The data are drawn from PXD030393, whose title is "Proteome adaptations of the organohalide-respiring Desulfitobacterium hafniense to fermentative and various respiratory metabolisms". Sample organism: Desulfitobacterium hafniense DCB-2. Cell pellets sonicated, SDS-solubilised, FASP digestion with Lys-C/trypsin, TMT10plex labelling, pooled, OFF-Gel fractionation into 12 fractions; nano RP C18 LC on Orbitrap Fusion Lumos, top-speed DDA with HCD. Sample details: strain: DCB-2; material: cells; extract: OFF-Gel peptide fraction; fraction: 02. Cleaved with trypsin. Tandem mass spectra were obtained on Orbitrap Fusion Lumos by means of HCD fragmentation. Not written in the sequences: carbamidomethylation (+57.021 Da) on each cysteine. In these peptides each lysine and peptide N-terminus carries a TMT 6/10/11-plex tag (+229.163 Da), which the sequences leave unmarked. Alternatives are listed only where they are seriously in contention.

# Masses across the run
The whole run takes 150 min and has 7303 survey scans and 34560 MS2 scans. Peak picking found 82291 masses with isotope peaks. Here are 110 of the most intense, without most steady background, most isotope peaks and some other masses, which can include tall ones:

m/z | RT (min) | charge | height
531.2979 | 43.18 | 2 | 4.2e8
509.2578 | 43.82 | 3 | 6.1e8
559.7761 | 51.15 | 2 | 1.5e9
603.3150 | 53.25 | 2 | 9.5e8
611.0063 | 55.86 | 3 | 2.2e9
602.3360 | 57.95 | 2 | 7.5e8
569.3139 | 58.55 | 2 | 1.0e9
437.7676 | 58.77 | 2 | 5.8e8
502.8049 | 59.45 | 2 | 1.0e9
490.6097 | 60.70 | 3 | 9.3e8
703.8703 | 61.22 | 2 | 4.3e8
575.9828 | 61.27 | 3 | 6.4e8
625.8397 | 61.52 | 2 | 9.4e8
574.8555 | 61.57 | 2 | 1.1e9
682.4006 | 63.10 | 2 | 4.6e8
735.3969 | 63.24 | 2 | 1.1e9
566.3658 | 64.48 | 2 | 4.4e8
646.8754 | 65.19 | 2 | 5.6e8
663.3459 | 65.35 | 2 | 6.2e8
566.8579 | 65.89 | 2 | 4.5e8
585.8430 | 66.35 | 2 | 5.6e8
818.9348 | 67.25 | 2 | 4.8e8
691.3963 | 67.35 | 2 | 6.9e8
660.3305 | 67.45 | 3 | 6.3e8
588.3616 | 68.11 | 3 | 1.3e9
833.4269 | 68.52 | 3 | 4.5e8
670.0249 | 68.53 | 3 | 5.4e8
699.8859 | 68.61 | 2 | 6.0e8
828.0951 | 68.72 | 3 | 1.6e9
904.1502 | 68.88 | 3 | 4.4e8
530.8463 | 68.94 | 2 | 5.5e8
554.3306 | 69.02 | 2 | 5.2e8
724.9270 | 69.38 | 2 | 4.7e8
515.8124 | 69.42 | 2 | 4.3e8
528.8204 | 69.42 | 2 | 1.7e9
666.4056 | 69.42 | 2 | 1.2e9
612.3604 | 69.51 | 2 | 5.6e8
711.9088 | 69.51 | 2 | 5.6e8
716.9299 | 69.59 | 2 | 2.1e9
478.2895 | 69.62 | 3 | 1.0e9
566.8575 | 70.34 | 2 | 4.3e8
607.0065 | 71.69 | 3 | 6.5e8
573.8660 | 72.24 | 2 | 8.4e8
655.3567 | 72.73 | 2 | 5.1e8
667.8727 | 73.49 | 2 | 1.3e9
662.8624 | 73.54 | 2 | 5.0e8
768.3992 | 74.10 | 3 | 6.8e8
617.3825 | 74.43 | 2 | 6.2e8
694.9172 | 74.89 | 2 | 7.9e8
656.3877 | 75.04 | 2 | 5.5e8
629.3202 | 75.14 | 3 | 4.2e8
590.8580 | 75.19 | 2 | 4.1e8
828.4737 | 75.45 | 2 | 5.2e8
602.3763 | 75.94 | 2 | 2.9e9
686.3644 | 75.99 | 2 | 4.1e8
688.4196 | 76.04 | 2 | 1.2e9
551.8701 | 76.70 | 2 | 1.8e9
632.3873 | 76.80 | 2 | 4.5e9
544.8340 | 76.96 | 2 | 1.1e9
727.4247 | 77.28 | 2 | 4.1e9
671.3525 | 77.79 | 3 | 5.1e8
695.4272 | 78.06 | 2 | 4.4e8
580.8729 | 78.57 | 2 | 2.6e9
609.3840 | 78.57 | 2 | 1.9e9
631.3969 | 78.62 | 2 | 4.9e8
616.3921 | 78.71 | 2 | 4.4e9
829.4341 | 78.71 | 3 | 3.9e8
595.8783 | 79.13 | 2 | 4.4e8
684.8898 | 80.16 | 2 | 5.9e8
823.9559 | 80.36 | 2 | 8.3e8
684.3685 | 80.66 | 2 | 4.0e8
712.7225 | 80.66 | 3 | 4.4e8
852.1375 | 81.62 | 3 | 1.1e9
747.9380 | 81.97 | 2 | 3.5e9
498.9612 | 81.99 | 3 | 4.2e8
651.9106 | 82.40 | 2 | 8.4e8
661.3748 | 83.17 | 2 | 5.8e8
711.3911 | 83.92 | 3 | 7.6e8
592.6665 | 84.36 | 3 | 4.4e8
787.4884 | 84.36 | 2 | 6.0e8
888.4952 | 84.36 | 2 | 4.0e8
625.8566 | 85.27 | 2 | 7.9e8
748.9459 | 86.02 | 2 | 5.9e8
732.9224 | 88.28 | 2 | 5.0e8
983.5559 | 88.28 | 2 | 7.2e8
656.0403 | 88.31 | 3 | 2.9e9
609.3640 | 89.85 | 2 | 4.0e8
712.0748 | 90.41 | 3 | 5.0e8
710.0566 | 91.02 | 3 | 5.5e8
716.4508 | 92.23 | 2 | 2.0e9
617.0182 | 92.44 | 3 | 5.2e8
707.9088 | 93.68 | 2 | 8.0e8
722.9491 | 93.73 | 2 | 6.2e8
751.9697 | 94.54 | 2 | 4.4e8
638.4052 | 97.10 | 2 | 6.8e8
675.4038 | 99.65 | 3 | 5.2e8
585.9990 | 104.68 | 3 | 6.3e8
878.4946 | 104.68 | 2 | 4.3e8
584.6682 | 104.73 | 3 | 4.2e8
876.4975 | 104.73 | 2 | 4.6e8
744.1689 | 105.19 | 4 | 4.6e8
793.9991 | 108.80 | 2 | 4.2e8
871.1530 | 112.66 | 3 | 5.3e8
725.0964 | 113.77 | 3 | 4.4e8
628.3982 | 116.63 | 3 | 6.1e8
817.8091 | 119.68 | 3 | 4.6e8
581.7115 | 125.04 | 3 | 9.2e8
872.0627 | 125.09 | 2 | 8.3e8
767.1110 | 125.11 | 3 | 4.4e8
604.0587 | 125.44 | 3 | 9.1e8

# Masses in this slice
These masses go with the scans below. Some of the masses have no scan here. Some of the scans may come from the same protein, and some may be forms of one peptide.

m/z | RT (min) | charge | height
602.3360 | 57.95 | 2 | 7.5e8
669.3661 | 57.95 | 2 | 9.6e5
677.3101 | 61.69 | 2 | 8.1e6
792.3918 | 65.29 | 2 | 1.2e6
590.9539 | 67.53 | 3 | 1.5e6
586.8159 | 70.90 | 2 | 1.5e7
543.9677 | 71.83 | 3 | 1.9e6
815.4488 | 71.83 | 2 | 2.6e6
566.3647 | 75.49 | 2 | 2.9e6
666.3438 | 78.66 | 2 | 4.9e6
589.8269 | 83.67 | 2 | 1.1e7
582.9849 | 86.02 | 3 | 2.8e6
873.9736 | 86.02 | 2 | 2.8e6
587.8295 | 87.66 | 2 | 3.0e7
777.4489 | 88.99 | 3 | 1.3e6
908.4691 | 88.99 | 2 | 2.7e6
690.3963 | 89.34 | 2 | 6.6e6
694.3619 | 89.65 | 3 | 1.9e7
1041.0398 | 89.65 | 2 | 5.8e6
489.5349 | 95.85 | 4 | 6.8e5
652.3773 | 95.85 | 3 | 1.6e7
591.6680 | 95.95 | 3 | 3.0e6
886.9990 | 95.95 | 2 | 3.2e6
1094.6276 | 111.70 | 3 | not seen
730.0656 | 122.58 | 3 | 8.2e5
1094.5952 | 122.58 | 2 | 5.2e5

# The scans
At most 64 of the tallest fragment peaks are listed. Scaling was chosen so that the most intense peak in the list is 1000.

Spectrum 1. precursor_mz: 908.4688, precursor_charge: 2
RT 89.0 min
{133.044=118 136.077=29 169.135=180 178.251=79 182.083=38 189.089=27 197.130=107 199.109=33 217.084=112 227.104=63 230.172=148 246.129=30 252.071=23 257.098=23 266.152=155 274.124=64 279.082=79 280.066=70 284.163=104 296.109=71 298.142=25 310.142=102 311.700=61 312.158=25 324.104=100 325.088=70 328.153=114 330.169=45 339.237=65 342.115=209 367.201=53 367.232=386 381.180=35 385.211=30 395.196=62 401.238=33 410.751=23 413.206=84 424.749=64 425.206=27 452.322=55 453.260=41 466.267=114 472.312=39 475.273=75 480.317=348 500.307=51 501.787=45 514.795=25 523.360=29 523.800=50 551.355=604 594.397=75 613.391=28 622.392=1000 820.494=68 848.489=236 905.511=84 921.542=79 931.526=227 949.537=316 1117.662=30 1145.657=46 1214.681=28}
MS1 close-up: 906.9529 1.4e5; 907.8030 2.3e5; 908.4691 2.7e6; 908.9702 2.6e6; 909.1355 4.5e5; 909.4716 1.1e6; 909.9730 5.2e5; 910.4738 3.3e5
First choice: HIAAPETPVSELCY (confident)
Source protein: Beta-ketoacyl-[acyl-carrier-protein] synthase III (fabH, B8FRS6)
What each peak is:
622.392: b4
551.355: b3
367.232: b1
480.317: b2
949.537: b7
848.489: b6
931.526: b7-H2O
342.115: y2
169.135: internal-PV-CO
266.152: internal-PVS-H2O
230.172: whole tag
133.044: imm C(cam)
328.153: internal-PET
466.267: b7-H2O++
217.084: internal-SE
197.130: internal-PV
284.163: internal-PVS
310.142: internal-PET-H2O
324.104: y2-H2O
413.206: internal-PVSE
921.542: a7
475.273: b7++
594.397: a4
820.494: a6
339.237: a1
274.124: internal-LC
227.104: internal-PE
452.322: a2
523.800: b8++
1145.657: b9
330.169: internal-SEL
182.083: y1
199.109: internal-TP
1117.662: a9
385.211: internal-TPVS
246.129: internal-LC-CO
136.077: imm Y
523.360: a3
1214.681: b10-H2O
425.206: internal-PETP
189.089: internal-SE-CO
298.142: internal-APE
312.158: internal-SEL-H2O
514.795: b8-H2O++

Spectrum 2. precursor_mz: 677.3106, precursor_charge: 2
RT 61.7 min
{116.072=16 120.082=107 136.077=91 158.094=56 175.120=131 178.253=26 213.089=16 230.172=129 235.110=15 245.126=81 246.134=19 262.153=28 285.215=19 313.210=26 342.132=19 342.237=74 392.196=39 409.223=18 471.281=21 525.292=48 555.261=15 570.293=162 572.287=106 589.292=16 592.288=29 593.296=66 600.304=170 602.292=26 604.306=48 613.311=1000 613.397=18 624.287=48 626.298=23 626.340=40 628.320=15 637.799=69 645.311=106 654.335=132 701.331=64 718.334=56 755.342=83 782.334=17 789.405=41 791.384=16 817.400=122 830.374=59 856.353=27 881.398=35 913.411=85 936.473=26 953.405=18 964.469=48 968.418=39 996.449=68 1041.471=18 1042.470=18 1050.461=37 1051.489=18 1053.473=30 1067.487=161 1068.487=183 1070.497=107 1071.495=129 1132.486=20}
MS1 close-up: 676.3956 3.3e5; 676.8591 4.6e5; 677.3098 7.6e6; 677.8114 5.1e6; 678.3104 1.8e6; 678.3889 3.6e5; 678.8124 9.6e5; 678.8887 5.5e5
First choice: M[Oxidation]M[Oxidation]EEYFSR (confident)
Source protein: Probable GTP-binding protein EngB (engB, B8FVH0)
What each peak is:
175.120: y1
230.172: whole tag
120.082: imm F
645.311: precursor-CH4SO++
572.287: y4
136.077: imm Y
913.411: y7-CH4SO
245.126: y2-NH3
701.331: y5
830.374: y6
158.094: y1-NH3
718.334: b4-CH4SO
392.196: y3-NH3
881.398: b5-CH4SO
262.153: y2
409.223: y3
782.334: b4
589.292: b3-CH4SO
555.261: y4-NH3

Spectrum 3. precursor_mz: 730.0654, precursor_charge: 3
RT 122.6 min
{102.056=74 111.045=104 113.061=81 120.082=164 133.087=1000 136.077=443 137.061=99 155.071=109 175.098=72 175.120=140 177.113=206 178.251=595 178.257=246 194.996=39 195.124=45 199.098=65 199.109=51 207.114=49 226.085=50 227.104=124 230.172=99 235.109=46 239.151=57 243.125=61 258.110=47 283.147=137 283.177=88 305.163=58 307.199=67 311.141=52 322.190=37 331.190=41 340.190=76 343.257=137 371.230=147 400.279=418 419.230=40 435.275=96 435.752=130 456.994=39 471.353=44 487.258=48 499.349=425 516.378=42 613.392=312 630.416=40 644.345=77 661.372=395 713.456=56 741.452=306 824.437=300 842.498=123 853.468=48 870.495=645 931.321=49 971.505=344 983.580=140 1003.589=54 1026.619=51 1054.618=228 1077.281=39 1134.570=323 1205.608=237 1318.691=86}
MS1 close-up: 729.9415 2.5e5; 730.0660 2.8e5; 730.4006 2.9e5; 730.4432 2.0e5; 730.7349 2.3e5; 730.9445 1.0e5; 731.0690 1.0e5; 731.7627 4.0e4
First choice: IGVNQELAYFYPELFR (confident)
Source protein: Alpha-S1-casein (CSN1S1, P02662, Bos taurus), a common contaminant
What each peak is:
870.495: b6
136.077: imm Y
499.349: b3
400.279: b2
661.372: y5
971.505: y7
1134.570: y8
613.392: b4
741.452: b5
824.437: y6
1205.608: y9
1054.618: b8
120.082: imm F
983.580: b7
175.120: y1
283.147: internal-YF-CO
343.257: b1
227.104: internal-PE
842.498: a6
230.172: whole tag
435.275: y3
1318.691: y10
644.345: y5-NH3
340.190: internal-PEL
102.056: imm E
305.163: y2-NH3
713.456: a5
311.141: internal-YF
199.109: internal-PE-CO
1026.619: a8
207.114: internal-AY-CO
853.468: b6-NH3
487.258: internal-PELF
258.110: internal-QE
235.109: internal-AY
471.353: a3
331.190: y5++
322.190: y2

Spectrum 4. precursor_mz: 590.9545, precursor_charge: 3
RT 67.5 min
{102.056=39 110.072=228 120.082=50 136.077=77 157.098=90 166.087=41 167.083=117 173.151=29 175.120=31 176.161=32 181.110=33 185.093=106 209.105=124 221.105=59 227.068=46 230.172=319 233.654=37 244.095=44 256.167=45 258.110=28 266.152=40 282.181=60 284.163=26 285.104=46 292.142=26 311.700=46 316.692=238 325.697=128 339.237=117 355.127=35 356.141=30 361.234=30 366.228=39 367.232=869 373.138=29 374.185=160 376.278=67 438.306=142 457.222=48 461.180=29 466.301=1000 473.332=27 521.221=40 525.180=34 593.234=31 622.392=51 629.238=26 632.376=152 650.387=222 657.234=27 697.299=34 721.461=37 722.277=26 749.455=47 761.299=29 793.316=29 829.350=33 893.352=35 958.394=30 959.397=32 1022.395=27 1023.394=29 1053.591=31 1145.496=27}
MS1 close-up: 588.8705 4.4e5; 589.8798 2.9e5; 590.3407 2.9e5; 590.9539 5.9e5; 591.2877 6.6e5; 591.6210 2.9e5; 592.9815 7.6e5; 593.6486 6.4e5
First choice: HVPSVEDQEM[Oxidation]HAF (confident)
Source protein: Probable GTP-binding protein EngB (engB, B8FVH0)
What each peak is:
466.301: b2
367.232: b1
230.172: whole tag
316.692: b4-H2O++
110.072: imm H
650.387: b4
374.185: y3
632.376: b4-H2O
438.306: a2
325.697: b4++
209.105: internal-HA
339.237: a1
167.083: internal-PS-H2O
185.093: internal-PS
157.098: internal-PS-CO
282.181: b3++
622.392: a4
120.082: imm F
457.222: y4-CH4SO
749.455: b5
285.104: internal-M[Oxidation]H
244.095: internal-DQ
166.087: y1
521.221: y4
266.152: internal-VPS-H2O
102.056: imm E
366.228: b5-H2O++
233.654: b2++
721.461: a5
355.127: internal-EDQ-H2O
893.352: y7
181.110: internal-HA-CO
829.350: y7-CH4SO
959.397: y8-CH4SO isotope
958.394: y8-CH4SO
356.141: internal-M[Oxidation]HA
1023.394: y8 isotope
761.299: y6-NH3
373.138: internal-EDQ
258.110: internal-QE
1022.395: y8
284.163: internal-VPS

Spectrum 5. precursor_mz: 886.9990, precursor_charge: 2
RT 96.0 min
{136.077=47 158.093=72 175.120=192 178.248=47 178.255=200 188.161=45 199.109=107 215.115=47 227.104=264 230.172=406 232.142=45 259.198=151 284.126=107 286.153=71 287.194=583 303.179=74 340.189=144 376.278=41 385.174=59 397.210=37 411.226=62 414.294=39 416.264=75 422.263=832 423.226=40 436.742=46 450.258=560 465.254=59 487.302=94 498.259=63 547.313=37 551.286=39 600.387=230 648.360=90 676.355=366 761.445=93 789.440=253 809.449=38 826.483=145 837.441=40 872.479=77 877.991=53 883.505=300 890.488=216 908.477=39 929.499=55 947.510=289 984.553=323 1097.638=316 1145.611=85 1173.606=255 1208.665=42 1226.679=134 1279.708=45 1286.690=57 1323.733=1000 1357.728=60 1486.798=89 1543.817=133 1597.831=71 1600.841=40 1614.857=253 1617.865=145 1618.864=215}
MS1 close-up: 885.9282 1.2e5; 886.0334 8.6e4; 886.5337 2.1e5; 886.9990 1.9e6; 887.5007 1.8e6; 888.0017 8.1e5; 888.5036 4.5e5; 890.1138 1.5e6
First choice: GYPELTGPEIALAGR (confident)
Source protein: Probable GTP-binding protein EngB (engB, B8FVH0)
What each peak is:
1323.733: y13
422.263: a2
287.194: b1
450.258: b2
230.172: whole tag
676.355: b4
984.553: y10
1097.638: y11
883.505: y9
947.510: b7
227.104: internal-PE
1173.606: b9
789.440: b5
600.387: y6
890.488: b6
175.120: y1
259.198: a1
826.483: y8
340.189: internal-PEL
1226.679: y12
284.126: internal-GPE
199.109: internal-PE-CO
487.302: y5
761.445: a5
648.360: a4
1486.798: y14
1145.611: a9
872.479: b6-H2O
416.264: y4
303.179: y3
158.093: y1-NH3
286.153: y3-NH3
498.259: internal-PELTG
411.226: internal-PEIA
1357.728: b11
385.174: internal-TGPE
1286.690: b10
929.499: b7-H2O
877.991: precursor-H2O++
136.077: imm Y
215.115: y2-NH3
232.142: y2
1208.665: y12-H2O
809.449: y8-NH3
547.313: b3
397.210: internal-GPEI

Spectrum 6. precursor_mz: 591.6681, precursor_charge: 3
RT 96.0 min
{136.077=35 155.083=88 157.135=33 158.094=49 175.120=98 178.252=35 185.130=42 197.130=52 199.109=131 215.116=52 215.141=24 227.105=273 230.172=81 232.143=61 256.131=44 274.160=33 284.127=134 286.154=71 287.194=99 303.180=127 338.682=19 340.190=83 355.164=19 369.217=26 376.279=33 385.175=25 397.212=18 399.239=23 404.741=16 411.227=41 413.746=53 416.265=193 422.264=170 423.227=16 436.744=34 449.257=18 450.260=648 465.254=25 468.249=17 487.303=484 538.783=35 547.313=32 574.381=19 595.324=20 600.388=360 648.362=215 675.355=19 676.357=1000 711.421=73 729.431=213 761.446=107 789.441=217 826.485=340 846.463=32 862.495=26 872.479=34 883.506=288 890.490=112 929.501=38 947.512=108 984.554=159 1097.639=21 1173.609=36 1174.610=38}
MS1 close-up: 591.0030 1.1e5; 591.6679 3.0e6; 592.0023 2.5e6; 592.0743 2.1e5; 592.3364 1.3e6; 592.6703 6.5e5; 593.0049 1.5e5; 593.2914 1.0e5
Same neutral mass as scan 5, in a different charge state and at about the same time. Shared peaks include that scan's y3, y4, y5, y6, y8, y9, y10 and y11.
First choice: GYPELTGPEIALAGR (confident)
Source protein: Probable GTP-binding protein EngB (engB, B8FVH0)
What each peak is:
676.357: b4
450.260: b2
487.303: y5
600.388: y6
826.485: y8
883.506: y9
227.105: internal-PE
789.441: b5
648.362: a4
729.431: y7
416.265: y4
422.264: a2
984.554: y10
284.127: internal-GPE
199.109: internal-PE-CO
303.180: y3
890.490: b6
947.512: b7
761.446: a5
287.194: b1
175.120: y1
155.083: internal-GP
340.190: internal-PEL
230.172: whole tag
711.421: y7-H2O
286.154: y3-NH3
232.143: y2
413.746: y8++
197.130: internal-LT-H2O
215.116: y2-NH3
158.094: y1-NH3
256.131: internal-TGP
185.130: internal-IA
411.227: internal-PEIA
1174.610: b9 isotope
929.501: b7-H2O
1173.609: b9
136.077: imm Y
872.479: b6-H2O
157.135: internal-IA-CO
547.313: b3
369.217: internal-LTGP
862.495: a6
385.175: internal-TGPE
215.141: internal-LT
399.239: y4-NH3
1097.639: y11
397.212: internal-GPEI
404.741: y8-H2O++

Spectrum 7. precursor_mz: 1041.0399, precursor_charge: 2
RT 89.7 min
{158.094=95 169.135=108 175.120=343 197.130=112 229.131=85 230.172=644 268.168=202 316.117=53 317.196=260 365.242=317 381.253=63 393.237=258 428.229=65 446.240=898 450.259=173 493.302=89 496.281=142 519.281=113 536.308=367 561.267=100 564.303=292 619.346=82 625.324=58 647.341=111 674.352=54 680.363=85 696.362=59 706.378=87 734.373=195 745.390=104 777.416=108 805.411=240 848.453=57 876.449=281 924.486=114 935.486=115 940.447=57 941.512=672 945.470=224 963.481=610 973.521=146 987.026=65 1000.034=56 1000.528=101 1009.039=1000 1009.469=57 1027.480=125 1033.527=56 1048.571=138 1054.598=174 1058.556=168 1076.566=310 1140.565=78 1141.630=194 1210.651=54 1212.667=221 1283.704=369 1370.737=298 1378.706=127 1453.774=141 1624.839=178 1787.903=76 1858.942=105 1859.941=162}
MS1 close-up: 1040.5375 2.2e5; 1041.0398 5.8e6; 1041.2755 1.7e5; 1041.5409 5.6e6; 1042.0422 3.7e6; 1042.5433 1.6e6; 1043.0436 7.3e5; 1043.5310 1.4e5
First choice: YGNM[Oxidation]SAASIPVALDEAAR (confident)
Source protein: Beta-ketoacyl-[acyl-carrier-protein] synthase III (fabH, B8FRS6)
What each peak is:
1009.039: precursor-CH4SO++
446.240: y4
941.512: y9
230.172: whole tag
963.481: b8-CH4SO
1283.704: y13
536.308: a3
175.120: y1
365.242: a1
1076.566: b9-CH4SO
1370.737: y14
564.303: b3
876.449: b7-CH4SO
317.196: y3
393.237: b1
805.411: b6-CH4SO
1212.667: y12
268.168: internal-PVA
734.373: b5-CH4SO
1141.630: y11
1624.839: y17-CH4SO
1054.598: y10
450.259: b2
496.281: internal-PVALD
1453.774: y15-CH4SO
1027.480: b8
924.486: y9-NH3
197.130: internal-PV
647.341: b4-CH4SO
169.135: internal-PV-CO
745.390: y7
561.267: y5
158.094: y1-NH3
229.131: y2-NH3
1140.565: b9
428.229: y4-H2O
381.253: internal-IPVA
625.324: internal-PVALDE
1009.469: b8-H2O
940.447: b7
674.352: y6
316.117: internal-DEA

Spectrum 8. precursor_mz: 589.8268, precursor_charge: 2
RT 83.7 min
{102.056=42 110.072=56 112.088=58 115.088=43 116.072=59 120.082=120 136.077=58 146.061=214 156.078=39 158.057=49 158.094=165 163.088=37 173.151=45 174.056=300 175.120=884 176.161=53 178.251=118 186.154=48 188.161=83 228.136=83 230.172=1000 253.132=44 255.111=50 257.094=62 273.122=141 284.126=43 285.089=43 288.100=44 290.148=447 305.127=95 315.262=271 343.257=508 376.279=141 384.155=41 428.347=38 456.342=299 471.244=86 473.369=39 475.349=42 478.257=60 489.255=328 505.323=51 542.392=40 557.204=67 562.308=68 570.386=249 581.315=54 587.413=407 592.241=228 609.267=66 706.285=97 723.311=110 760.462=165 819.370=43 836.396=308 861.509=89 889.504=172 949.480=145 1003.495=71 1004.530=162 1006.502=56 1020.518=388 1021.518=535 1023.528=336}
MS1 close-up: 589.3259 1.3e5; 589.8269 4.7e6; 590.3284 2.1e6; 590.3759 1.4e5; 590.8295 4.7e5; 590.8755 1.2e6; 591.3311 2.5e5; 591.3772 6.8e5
First choice: ILNW[Trp->Kynurenin]EDR (fairly confident)
Source protein: Beta-ketoacyl-[acyl-carrier-protein] synthase III (fabH, B8FRS6)
What each peak is:
230.172: whole tag
175.120: y1
343.257: b1
290.148: y2
836.396: y6
456.342: b2
315.262: a1
570.386: b3
592.241: y4-NH3
889.504: b5
158.094: y1-NH3
760.462: b4
1004.530: b6
273.122: y2-NH3
723.311: y5
706.285: y5-NH3
305.127: internal-NW[Trp->Kynurenin]
861.509: a5
228.136: internal-LN
609.267: y4
112.088: imm R-NH3
581.315: precursor-NH3++
819.370: y6-NH3
102.056: imm E
542.392: a3
428.347: a2

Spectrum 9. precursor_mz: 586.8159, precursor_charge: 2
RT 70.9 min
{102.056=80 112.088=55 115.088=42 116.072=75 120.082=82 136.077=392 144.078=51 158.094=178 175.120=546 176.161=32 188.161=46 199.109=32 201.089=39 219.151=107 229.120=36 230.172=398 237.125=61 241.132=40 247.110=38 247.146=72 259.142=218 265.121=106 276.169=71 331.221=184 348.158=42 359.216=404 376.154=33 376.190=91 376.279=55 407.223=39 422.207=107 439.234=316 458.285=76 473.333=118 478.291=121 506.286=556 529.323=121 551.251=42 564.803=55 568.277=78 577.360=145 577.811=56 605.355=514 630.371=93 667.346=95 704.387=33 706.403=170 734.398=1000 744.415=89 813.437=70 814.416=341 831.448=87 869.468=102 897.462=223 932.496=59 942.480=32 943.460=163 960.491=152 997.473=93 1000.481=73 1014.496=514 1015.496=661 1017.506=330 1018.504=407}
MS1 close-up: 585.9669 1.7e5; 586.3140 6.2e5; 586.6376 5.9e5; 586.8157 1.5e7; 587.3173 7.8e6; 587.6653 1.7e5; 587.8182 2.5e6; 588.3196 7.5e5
First choice: EFVEYTR (confident)
Source protein: Acetolactate synthase (Dhaf_3617, B8FQU7)
What each peak is:
734.398: b4
506.286: b2
175.120: y1
605.355: b3
359.216: b1
230.172: whole tag
136.077: imm Y
814.416: y6
439.234: y3
897.462: b5
259.142: y2-NH3
331.221: a1
158.094: y1-NH3
706.403: a4
577.360: a3
478.291: a2
422.207: y3-NH3
219.151: internal-FV-CO
265.121: internal-YT
869.468: a5
667.346: y5
376.190: internal-FVE
120.082: imm F
102.056: imm E
568.277: y4
247.146: internal-FV
276.169: y2
237.125: internal-YT-CO
577.811: precursor-H2O++
112.088: imm R-NH3
551.251: y4-NH3
247.110: internal-YT-H2O
229.120: internal-VE

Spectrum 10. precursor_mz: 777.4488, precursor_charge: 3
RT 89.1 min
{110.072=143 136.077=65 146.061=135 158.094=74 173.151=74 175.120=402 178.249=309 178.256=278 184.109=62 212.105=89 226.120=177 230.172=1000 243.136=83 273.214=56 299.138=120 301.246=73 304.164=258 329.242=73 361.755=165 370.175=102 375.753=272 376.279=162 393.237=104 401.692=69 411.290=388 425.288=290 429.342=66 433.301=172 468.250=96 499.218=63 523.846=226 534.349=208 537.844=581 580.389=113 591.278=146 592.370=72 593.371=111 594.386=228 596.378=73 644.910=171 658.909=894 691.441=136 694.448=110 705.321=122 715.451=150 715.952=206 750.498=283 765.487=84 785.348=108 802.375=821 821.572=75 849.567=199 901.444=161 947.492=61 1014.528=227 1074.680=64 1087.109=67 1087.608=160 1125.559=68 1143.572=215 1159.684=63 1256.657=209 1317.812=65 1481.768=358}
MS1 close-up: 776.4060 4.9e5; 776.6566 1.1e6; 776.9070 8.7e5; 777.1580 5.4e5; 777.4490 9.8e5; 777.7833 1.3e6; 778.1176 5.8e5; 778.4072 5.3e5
First choice: YKVPQLEIVPNSAEER (confident)
Source protein: Alpha-S1-casein (CSN1S1, P02662, Bos taurus), a common contaminant
What each peak is:
230.172: whole tag
658.909: b7++
802.375: y7
537.844: b5++
175.120: y1
1481.768: y13
425.288: b3++
750.498: b2
375.753: b2++
304.164: y2
594.386: b6++
1014.528: y9
1143.572: y10
1256.657: y11
715.952: b8++ isotope
849.567: b3
226.120: internal-PQ
901.444: y8
715.451: b8++
591.278: y5
705.321: y6
299.138: internal-PNS
785.348: y7-NH3
393.237: b1
370.175: internal-PNSA
468.250: internal-PQLE
212.105: internal-PN
243.136: internal-LE
821.572: a3
158.094: y1-NH3
401.692: y7++
1125.559: y10-H2O
136.077: imm Y
1074.680: b5
499.218: internal-PNSAE
184.109: internal-PN-CO

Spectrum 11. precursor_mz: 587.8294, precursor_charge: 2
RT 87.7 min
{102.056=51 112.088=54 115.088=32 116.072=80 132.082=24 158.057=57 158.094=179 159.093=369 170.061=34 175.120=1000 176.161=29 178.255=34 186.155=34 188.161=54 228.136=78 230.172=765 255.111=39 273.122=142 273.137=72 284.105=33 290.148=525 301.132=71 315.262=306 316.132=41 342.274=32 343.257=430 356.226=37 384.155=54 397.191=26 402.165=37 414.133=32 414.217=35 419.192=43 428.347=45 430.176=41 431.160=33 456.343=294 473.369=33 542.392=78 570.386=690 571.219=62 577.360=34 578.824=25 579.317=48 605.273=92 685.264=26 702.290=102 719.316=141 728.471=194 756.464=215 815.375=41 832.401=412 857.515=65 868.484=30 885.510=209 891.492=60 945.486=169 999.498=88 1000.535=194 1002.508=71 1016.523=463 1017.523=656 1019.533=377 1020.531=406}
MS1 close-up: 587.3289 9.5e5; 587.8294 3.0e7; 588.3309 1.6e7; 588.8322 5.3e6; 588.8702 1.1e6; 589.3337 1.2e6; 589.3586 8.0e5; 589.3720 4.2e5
Compared with scan 8, this peptide measures about 3.99 Da lighter. The peaks in common include scan 8's b1, b2, b3, y1 and y2. Moved by the same mass: scan 8's b4 to 756.464, b5 to 885.510, b6 to 1000.535, y4 to 605.273, y5 to 719.316.
First choice: ILNWEDR (confident)
Source protein: Beta-ketoacyl-[acyl-carrier-protein] synthase III (fabH, B8FRS6)
What each peak is:
175.120: y1
230.172: whole tag
570.386: b3
290.148: y2
343.257: b1
832.401: y6
159.093: imm W
315.262: a1
456.343: b2
756.464: b4
885.510: b5
728.471: a4
1000.535: b6
158.094: y1-NH3
273.122: y2-NH3
719.316: y5
702.290: y5-NH3
605.273: y4
542.392: a3
228.136: internal-LN
273.137: internal-NW-CO
301.132: internal-NW
857.515: a5
112.088: imm R-NH3
102.056: imm E
579.317: precursor-NH3++
428.347: a2
419.192: y3
430.176: internal-NWE
815.375: y6-NH3
316.132: internal-WE
402.165: y3-NH3
414.217: internal-LNW
431.160: internal-WED
868.484: b5-NH3
578.824: precursor-H2O++

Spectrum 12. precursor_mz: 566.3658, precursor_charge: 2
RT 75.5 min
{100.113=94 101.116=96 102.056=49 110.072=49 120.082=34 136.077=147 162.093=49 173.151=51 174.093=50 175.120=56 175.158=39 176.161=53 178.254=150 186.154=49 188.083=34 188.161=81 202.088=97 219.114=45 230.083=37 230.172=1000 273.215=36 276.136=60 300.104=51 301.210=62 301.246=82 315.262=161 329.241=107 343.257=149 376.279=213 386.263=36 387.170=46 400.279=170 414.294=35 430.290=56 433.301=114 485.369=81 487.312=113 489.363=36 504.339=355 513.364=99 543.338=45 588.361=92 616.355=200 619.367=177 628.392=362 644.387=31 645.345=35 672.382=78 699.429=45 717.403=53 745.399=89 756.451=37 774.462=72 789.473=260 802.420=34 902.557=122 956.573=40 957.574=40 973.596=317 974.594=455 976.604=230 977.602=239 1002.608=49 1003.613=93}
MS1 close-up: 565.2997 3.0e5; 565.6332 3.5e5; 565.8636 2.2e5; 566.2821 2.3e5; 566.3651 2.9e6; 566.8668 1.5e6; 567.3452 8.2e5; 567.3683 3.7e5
First choice: LGIDAGK (confident)
Source protein: Beta-ketoacyl-[acyl-carrier-protein] synthase III (fabH, B8FRS6)
What each peak is:
230.172: whole tag
628.392: b4
504.339: y3
789.473: y6
376.279: y1
619.367: y4
400.279: b2
315.262: a1
343.257: b1
433.301: y2
487.312: y3-NH3
513.364: b3
485.369: a3
699.429: b5
756.451: b6

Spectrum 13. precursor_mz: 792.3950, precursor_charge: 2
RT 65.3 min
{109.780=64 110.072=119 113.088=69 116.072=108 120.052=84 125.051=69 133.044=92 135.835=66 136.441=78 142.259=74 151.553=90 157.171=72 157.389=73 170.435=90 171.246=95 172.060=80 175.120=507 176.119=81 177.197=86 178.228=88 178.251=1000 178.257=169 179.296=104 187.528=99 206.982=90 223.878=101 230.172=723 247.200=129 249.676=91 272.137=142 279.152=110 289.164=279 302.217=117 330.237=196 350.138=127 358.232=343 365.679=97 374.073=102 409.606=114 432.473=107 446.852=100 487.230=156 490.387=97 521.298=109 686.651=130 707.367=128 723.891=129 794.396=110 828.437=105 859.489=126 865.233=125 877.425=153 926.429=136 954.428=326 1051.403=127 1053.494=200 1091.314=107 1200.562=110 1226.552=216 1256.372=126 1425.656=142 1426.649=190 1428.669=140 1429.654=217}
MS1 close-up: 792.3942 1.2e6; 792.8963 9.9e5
First choice: QYGESCVLENR (confident)
Source protein: Uncharacterized protein (Dhaf_2715, B8FWC9)
What each peak is:
230.172: whole tag
175.120: y1
358.232: b1
954.428: b6
289.164: y2
1226.552: y10
1053.494: b7
330.237: a1
877.425: y7
272.137: y2-NH3
926.429: a6
707.367: b4
350.138: internal-YGE
794.396: b5
521.298: b2
133.044: imm C(cam)

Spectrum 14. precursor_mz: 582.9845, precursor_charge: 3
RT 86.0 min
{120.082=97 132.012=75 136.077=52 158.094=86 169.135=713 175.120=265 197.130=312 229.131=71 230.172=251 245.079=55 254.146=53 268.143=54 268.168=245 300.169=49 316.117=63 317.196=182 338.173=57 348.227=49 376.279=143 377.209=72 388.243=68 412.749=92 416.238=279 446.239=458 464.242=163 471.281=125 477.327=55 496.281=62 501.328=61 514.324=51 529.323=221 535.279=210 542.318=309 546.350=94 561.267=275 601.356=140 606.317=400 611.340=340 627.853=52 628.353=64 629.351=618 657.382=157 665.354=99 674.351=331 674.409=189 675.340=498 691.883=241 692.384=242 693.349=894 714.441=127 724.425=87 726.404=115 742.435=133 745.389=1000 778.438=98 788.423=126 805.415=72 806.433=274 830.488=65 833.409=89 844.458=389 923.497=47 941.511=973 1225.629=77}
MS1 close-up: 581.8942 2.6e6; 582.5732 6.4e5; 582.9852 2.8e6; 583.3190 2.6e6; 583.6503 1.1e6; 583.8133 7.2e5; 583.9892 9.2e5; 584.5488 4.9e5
Compared with scan 7, the neutral mass is about 334.13 Da lighter. The peaks in common include scan 7's y1, y3, y4, y5, y6, y7 and y9. Moved by the same mass: scan 7's b7 to 606.317 (b4 here), b8 to 693.349 (b5 here), b9 to 806.433 (b6 here).
First choice: M[Oxidation]SAASIPVALDEAAR (confident)
Source protein: Beta-ketoacyl-[acyl-carrier-protein] synthase III (fabH, B8FRS6)
What each peak is:
745.389: y7
941.511: y9
693.349: b5
169.135: internal-PV-CO
629.351: b5-CH4SO
675.340: b5-H2O
446.239: y4
606.317: b4
844.458: y8
674.351: y6
197.130: internal-PV
542.318: b4-CH4SO
561.267: y5
806.433: b6
175.120: y1
230.172: whole tag
268.168: internal-PVA
535.279: b3
317.196: y3
464.242: b2
742.435: b6-CH4SO
788.423: b6-H2O
471.281: b3-CH4SO
665.354: a5
778.438: a6
158.094: y1-NH3
377.209: b1
229.131: y2-NH3
316.117: internal-DEA
496.281: internal-PVALD
245.079: internal-DE
300.169: y3-NH3
923.497: y9-H2O

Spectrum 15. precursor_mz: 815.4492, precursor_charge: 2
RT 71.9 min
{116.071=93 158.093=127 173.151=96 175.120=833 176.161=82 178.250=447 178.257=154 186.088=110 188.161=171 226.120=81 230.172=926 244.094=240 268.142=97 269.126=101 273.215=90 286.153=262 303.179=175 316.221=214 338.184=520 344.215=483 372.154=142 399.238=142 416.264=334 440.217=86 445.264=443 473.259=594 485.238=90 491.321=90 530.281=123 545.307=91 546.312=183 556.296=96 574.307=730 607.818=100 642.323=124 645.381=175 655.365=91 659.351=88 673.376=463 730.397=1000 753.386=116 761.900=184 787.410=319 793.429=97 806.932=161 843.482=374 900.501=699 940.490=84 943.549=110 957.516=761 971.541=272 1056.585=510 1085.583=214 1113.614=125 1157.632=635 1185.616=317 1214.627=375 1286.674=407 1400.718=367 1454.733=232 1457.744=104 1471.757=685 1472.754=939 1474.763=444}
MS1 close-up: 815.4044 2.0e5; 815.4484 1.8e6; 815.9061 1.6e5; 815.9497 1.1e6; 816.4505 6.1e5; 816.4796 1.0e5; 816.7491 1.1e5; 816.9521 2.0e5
First choice: NETVGLGANELQR (confident)
Source protein: Uncharacterized protein (Dhaf_1376, B8G2B4)
What each peak is:
730.397: b5
230.172: whole tag
175.120: y1
957.516: y9
574.307: b3
900.501: b7
1157.632: y11
473.259: b2
1056.585: y10
344.215: b1
673.376: b4
445.264: a2
1286.674: y12
1214.627: b10
843.482: b6
416.264: y3
787.410: y7
971.541: b8
286.153: y2-NH3
244.094: internal-NE
316.221: a1
1085.583: b9
546.312: a3
303.179: y2
645.381: a4
806.932: precursor-NH3++
399.238: y3-NH3
372.154: internal-GANE
158.093: y1-NH3
642.323: y5-NH3
186.088: internal-AN
943.549: a8
556.296: b3-H2O
545.307: y4
655.365: b4-H2O
485.238: internal-NELQ
659.351: y5
940.490: y9-NH3

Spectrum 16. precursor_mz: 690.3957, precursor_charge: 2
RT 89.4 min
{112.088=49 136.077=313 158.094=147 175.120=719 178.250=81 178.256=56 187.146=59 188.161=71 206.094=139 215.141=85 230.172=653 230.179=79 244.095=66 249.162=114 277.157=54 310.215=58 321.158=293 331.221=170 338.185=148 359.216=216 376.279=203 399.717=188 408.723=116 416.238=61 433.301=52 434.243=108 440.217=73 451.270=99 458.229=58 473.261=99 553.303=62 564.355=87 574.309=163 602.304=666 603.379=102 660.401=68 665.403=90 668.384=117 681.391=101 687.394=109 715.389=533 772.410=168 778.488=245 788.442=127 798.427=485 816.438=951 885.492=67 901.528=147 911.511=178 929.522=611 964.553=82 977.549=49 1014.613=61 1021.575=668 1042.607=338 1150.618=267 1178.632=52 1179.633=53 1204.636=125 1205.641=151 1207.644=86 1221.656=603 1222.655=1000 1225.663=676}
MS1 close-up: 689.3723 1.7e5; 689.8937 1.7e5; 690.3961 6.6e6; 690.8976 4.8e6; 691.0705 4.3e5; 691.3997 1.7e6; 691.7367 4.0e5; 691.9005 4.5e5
First choice: EGGELTLLYR (confident)
Source protein: Oxidoreductase FAD/NAD(P)-binding domain protein (Dhaf_4015, B8FT09)
What each peak is:
816.438: b6
175.120: y1
1021.575: y9
602.304: b4
230.172: whole tag
929.522: b7
715.389: b5
798.427: b6-H2O
1042.607: b8
136.077: imm Y
321.158: y2-NH3
778.488: y6
359.216: b1
911.511: b7-H2O
331.221: a1
574.309: a4
338.185: y2
901.528: a7
158.094: y1-NH3
788.442: a6
249.162: internal-LY-CO
687.394: a5
434.243: y3-NH3
681.391: precursor-H2O++
473.261: b3
451.270: y3
665.403: y5
564.355: y4
215.141: internal-LT
964.553: y8
244.095: internal-GGE
1014.613: a8
416.238: b2
187.146: internal-LT-CO
277.157: internal-LY
112.088: imm R-NH3

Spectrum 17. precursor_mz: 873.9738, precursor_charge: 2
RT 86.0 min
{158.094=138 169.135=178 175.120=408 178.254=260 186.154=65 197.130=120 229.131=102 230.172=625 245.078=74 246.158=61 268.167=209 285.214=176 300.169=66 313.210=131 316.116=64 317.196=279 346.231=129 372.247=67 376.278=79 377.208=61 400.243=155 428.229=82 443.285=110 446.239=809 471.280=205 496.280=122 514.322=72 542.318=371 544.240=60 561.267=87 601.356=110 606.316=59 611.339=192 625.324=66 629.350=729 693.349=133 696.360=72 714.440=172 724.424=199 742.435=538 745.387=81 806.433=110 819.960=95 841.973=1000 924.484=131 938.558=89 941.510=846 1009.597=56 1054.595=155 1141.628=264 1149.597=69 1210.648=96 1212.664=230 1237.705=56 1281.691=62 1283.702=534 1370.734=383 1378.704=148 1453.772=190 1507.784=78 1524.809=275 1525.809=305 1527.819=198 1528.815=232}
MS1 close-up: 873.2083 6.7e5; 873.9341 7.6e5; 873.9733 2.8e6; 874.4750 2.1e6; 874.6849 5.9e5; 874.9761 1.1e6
Same neutral mass as scan 14, in a different charge state and at about the same time. Recurring here: that scan's b5, b6, y1, y3, y4, y5, y7 and y9.
First choice: M[Oxidation]SAASIPVALDEAAR (confident)
Source protein: Beta-ketoacyl-[acyl-carrier-protein] synthase III (fabH, B8FRS6)
What each peak is:
841.973: precursor-CH4SO++
941.510: y9
446.239: y4
629.350: b5-CH4SO
230.172: whole tag
742.435: b6-CH4SO
1283.702: y13
175.120: y1
1370.734: y14
542.318: b4-CH4SO
317.196: y3
1141.628: y11
1212.664: y12
268.167: internal-PVA
471.280: b3-CH4SO
400.243: b2-CH4SO
1054.595: y10
158.094: y1-NH3
693.349: b5
924.484: y9-NH3
496.280: internal-PVALD
806.433: b6
229.131: y2-NH3
938.558: b8-CH4SO
561.267: y5
428.229: y4-H2O
745.387: y7
300.169: y3-NH3
625.324: internal-PVALDE
316.116: internal-DEA
246.158: y2
377.208: b1
544.240: y5-NH3
606.316: b4
1009.597: b9-CH4SO
1237.705: b11-CH4SO

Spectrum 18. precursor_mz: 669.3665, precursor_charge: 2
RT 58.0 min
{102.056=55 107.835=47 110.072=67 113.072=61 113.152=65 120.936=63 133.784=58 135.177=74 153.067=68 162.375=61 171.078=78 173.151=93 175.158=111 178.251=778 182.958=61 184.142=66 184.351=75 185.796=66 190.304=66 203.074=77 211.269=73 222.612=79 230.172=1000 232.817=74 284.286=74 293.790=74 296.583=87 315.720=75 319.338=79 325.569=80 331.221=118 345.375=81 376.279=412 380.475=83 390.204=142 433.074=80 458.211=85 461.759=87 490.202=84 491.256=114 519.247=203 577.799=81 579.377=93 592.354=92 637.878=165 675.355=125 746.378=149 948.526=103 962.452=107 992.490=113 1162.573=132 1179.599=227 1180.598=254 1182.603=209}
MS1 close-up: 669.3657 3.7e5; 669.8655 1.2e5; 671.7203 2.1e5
First choice: CELNSEK (leaning)
Source protein: Uncharacterized protein (Dhaf_2715, B8FWC9), if the peptide is right
What each peak is:
230.172: whole tag
376.279: y1
519.247: b2
746.378: b4
390.204: b1
491.256: a2
962.452: b6
948.526: y6
592.354: y3
102.056: imm E

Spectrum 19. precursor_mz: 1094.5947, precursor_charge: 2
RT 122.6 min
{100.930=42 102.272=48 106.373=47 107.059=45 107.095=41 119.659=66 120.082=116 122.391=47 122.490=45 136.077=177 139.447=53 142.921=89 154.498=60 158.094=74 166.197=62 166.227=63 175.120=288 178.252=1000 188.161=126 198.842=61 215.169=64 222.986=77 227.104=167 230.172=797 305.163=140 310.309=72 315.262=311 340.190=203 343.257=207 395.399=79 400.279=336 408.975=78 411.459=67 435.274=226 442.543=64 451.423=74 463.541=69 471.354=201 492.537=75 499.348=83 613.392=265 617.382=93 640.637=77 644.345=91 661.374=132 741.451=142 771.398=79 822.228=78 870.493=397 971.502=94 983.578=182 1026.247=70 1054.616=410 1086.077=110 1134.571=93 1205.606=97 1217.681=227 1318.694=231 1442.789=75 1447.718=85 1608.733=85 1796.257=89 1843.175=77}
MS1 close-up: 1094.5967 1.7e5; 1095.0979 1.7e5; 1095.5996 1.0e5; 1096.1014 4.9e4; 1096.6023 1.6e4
Same neutral mass as scan 3, at another charge and at about the same time. Recurring here: scan 3's b8, y1, y3, y5, y7, y8, y9 and y10.
First choice: IGVNQELAYFYPELFR (confident)
Source protein: Alpha-S1-casein (CSN1S1, P02662, Bos taurus), a common contaminant
What each peak is:
230.172: whole tag
1054.616: b8
870.493: b6
400.279: b2
315.262: a1
175.120: y1
613.392: b4
1318.694: y10
1217.681: b9
435.274: y3
343.257: b1
340.190: internal-PEL
471.354: a3
983.578: b7
136.077: imm Y
227.104: internal-PE
741.451: b5
305.163: y2-NH3
661.374: y5
120.082: imm F
1086.077: precursor-NH3++
1205.606: y9
971.502: y7
1134.571: y8
644.345: y5-NH3
499.348: b3
158.094: y1-NH3

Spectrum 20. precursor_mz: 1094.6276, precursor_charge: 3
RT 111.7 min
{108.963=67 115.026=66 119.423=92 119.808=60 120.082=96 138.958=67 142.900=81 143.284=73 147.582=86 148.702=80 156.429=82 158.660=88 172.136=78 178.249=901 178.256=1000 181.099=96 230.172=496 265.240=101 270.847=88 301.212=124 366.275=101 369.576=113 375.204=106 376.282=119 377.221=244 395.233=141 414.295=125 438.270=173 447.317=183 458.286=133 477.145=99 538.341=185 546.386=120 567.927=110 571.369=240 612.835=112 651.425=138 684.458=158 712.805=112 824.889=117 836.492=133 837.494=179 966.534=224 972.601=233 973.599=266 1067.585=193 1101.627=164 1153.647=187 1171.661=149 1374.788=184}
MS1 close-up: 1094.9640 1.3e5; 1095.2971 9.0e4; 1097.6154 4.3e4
First choice: EVILGQGSSAPPVTITQPTGFPTVEVAK (fairly confident)
Source protein: 2-alkenal reductase (Dhaf_4915, B8G0H3)
What each peak is:
230.172: whole tag
973.599: y7 isotope
571.369: b3
972.601: y7
1153.647: b10-H2O
1374.788: y11
447.317: y2
438.270: y6++
684.458: b4
1171.661: b10
395.233: internal-PPVT
458.286: b2
546.386: y3
376.282: y1
120.082: imm F

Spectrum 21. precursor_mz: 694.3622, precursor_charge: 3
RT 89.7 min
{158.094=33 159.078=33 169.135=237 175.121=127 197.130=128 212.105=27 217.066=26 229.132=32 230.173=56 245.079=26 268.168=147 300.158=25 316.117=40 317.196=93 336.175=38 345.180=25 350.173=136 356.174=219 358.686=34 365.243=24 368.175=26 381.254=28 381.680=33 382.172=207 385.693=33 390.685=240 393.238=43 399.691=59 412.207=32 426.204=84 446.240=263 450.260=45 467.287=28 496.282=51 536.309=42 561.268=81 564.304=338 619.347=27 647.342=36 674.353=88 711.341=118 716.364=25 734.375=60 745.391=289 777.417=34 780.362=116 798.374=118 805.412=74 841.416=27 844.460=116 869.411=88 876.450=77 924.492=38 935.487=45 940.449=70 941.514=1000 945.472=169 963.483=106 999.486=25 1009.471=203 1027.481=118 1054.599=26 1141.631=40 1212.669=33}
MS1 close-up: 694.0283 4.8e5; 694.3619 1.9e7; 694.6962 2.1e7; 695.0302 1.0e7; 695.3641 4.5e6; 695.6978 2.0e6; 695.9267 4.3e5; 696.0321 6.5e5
Same neutral mass as scan 7, in a different charge state and at about the same time. Shared peaks include scan 7's y4, y5, y6, y7, y9, y10, y11 and y12.
First choice: YGNM[Oxidation]SAASIPVALDEAAR (confident)
Source protein: Beta-ketoacyl-[acyl-carrier-protein] synthase III (fabH, B8FRS6)
What each peak is:
941.514: y9
564.304: b3
745.391: y7
446.240: y4
169.135: internal-PV-CO
1009.471: b8-H2O
268.168: internal-PVA
197.130: internal-PV
175.121: y1
1027.481: b8
798.374: b5
711.341: b4
844.460: y8
780.362: b5-H2O
963.483: b8-CH4SO
317.196: y3
869.411: b6
674.353: y6
561.268: y5
876.450: b7-CH4SO
805.412: b6-CH4SO
940.449: b7
734.375: b5-CH4SO
230.173: whole tag
496.282: internal-PVALD
450.260: b2
393.238: b1
536.309: a3
316.117: internal-DEA
1141.631: y11
924.492: y9-NH3
647.342: b4-CH4SO
158.094: y1-NH3
1212.669: y12
159.078: internal-SA
229.132: y2-NH3
381.254: internal-IPVA
841.416: a6
1054.599: y10
245.079: internal-DE
999.486: a8
300.158: internal-ALD
365.243: a1

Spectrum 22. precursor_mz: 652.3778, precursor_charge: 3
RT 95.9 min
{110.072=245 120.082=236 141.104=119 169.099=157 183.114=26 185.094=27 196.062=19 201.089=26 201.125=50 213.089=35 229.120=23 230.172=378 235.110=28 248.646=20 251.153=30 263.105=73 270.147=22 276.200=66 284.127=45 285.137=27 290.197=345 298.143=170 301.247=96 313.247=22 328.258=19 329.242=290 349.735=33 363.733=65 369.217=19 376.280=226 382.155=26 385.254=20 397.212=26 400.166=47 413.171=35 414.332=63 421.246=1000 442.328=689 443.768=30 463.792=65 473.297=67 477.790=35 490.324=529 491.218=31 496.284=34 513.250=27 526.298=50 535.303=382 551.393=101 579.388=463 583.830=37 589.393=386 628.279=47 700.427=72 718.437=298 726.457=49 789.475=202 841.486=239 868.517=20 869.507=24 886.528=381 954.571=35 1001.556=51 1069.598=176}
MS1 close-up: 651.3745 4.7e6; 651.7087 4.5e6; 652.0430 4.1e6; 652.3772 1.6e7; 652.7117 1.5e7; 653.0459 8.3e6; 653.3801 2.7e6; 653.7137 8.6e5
First choice: VIHFDIDPAEVNK (confident)
Source protein: Acetolactate synthase (Dhaf_3617, B8FQU7)
What each peak is:
421.246: b5++
442.328: b2
490.324: y2
579.388: b3
589.393: y3
535.303: b7++
886.528: y6
230.172: whole tag
290.197: b3++
718.437: y4
329.242: b1
110.072: imm H
841.486: b5
120.082: imm F
376.280: y1
789.475: y5
1069.598: b7
298.143: internal-PAE
169.099: internal-PA
141.104: internal-PA-CO
551.393: a3
301.247: a1
263.105: internal-FD
700.427: y4-H2O
473.297: y2-NH3
363.733: b4++
414.332: a2
1001.556: y7
201.125: internal-DI-CO
526.298: b7-H2O++
726.457: b4
400.166: internal-HFD
284.127: internal-DPA
583.830: b8++
413.171: internal-DPAE
954.571: b6
477.790: b6++
213.089: internal-DP
491.218: internal-FDID
443.768: y6++
251.153: internal-IH
235.110: internal-FD-CO
285.137: internal-HF
513.250: internal-IHFD
185.094: internal-DP-CO
397.212: internal-IDPA
201.089: internal-AE
869.507: y6-NH3
229.120: internal-DI
868.517: y6-H2O

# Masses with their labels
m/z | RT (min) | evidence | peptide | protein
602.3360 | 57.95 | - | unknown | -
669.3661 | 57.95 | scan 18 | CELNSEK (uncertain) | Uncharacterized protein (B8FWC9), if the peptide is right
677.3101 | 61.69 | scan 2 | M[Oxidation]M[Oxidation]EEYFSR | engB
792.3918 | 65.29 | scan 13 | QYGESCVLENR | Uncharacterized protein (B8FWC9)
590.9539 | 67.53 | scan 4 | HVPSVEDQEM[Oxidation]HAF | engB
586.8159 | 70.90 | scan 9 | EFVEYTR | Acetolactate synthase (B8FQU7)
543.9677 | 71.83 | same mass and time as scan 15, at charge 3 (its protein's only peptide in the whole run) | NETVGLGANELQR | Uncharacterized protein (B8G2B4) (rests on one peptide)
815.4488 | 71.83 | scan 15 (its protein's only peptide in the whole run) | NETVGLGANELQR | Uncharacterized protein (B8G2B4) (rests on one peptide)
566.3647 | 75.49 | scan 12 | LGIDAGK | fabH
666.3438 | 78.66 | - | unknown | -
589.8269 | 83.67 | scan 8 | ILNW[Trp->Kynurenin]EDR | fabH
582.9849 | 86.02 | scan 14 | M[Oxidation]SAASIPVALDEAAR | fabH
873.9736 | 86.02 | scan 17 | M[Oxidation]SAASIPVALDEAAR | fabH
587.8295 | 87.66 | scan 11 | ILNWEDR | fabH
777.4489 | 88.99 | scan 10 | YKVPQLEIVPNSAEER | CSN1S1 of Bos taurus, a contaminant
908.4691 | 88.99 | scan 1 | HIAAPETPVSELCY | fabH
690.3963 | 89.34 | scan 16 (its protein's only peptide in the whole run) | EGGELTLLYR | Oxidoreductase FAD/NAD(P)-binding domain protein (B8FT09) (rests on one peptide)
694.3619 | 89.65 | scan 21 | YGNM[Oxidation]SAASIPVALDEAAR | fabH
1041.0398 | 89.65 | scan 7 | YGNM[Oxidation]SAASIPVALDEAAR | fabH
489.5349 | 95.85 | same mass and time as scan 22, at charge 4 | VIHFDIDPAEVNK | Acetolactate synthase (B8FQU7)
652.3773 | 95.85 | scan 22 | VIHFDIDPAEVNK | Acetolactate synthase (B8FQU7)
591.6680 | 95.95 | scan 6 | GYPELTGPEIALAGR | engB
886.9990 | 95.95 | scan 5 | GYPELTGPEIALAGR | engB
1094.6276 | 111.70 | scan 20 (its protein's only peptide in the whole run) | EVILGQGSSAPPVTITQPTGFPTVEVAK | 2-alkenal reductase (B8G0H3) (rests on one peptide)
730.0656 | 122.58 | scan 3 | IGVNQELAYFYPELFR | CSN1S1 of Bos taurus, a contaminant
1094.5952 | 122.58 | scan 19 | IGVNQELAYFYPELFR | CSN1S1 of Bos taurus, a contaminant

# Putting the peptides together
- Scans 1, 7, 8, 11, 12, 14, 17 and 21: 5 peptides of Beta-ketoacyl-[acyl-carrier-protein] synthase III (fabH, B8FRS6). These scans cover residues 44-57, 146-152, 267-273 and 281-298 of its 331 residues.
- Scans 2, 4, 5 and 6: 3 peptides of Probable GTP-binding protein EngB (engB, B8FVH0). These scans cover residues 18-32, 96-103 and 118-130 of its 201 residues.
- Scans 3, 10 and 19: 2 peptides of Alpha-S1-casein (CSN1S1, P02662, Bos taurus), a common contaminant. These scans cover residues 119-134 and 151-166 of its 214 residues.
- Scans 9 and 22: 2 peptides of Acetolactate synthase (Dhaf_3617, B8FQU7). These scans cover residues 224-230 and 296-308 of its 563 residues.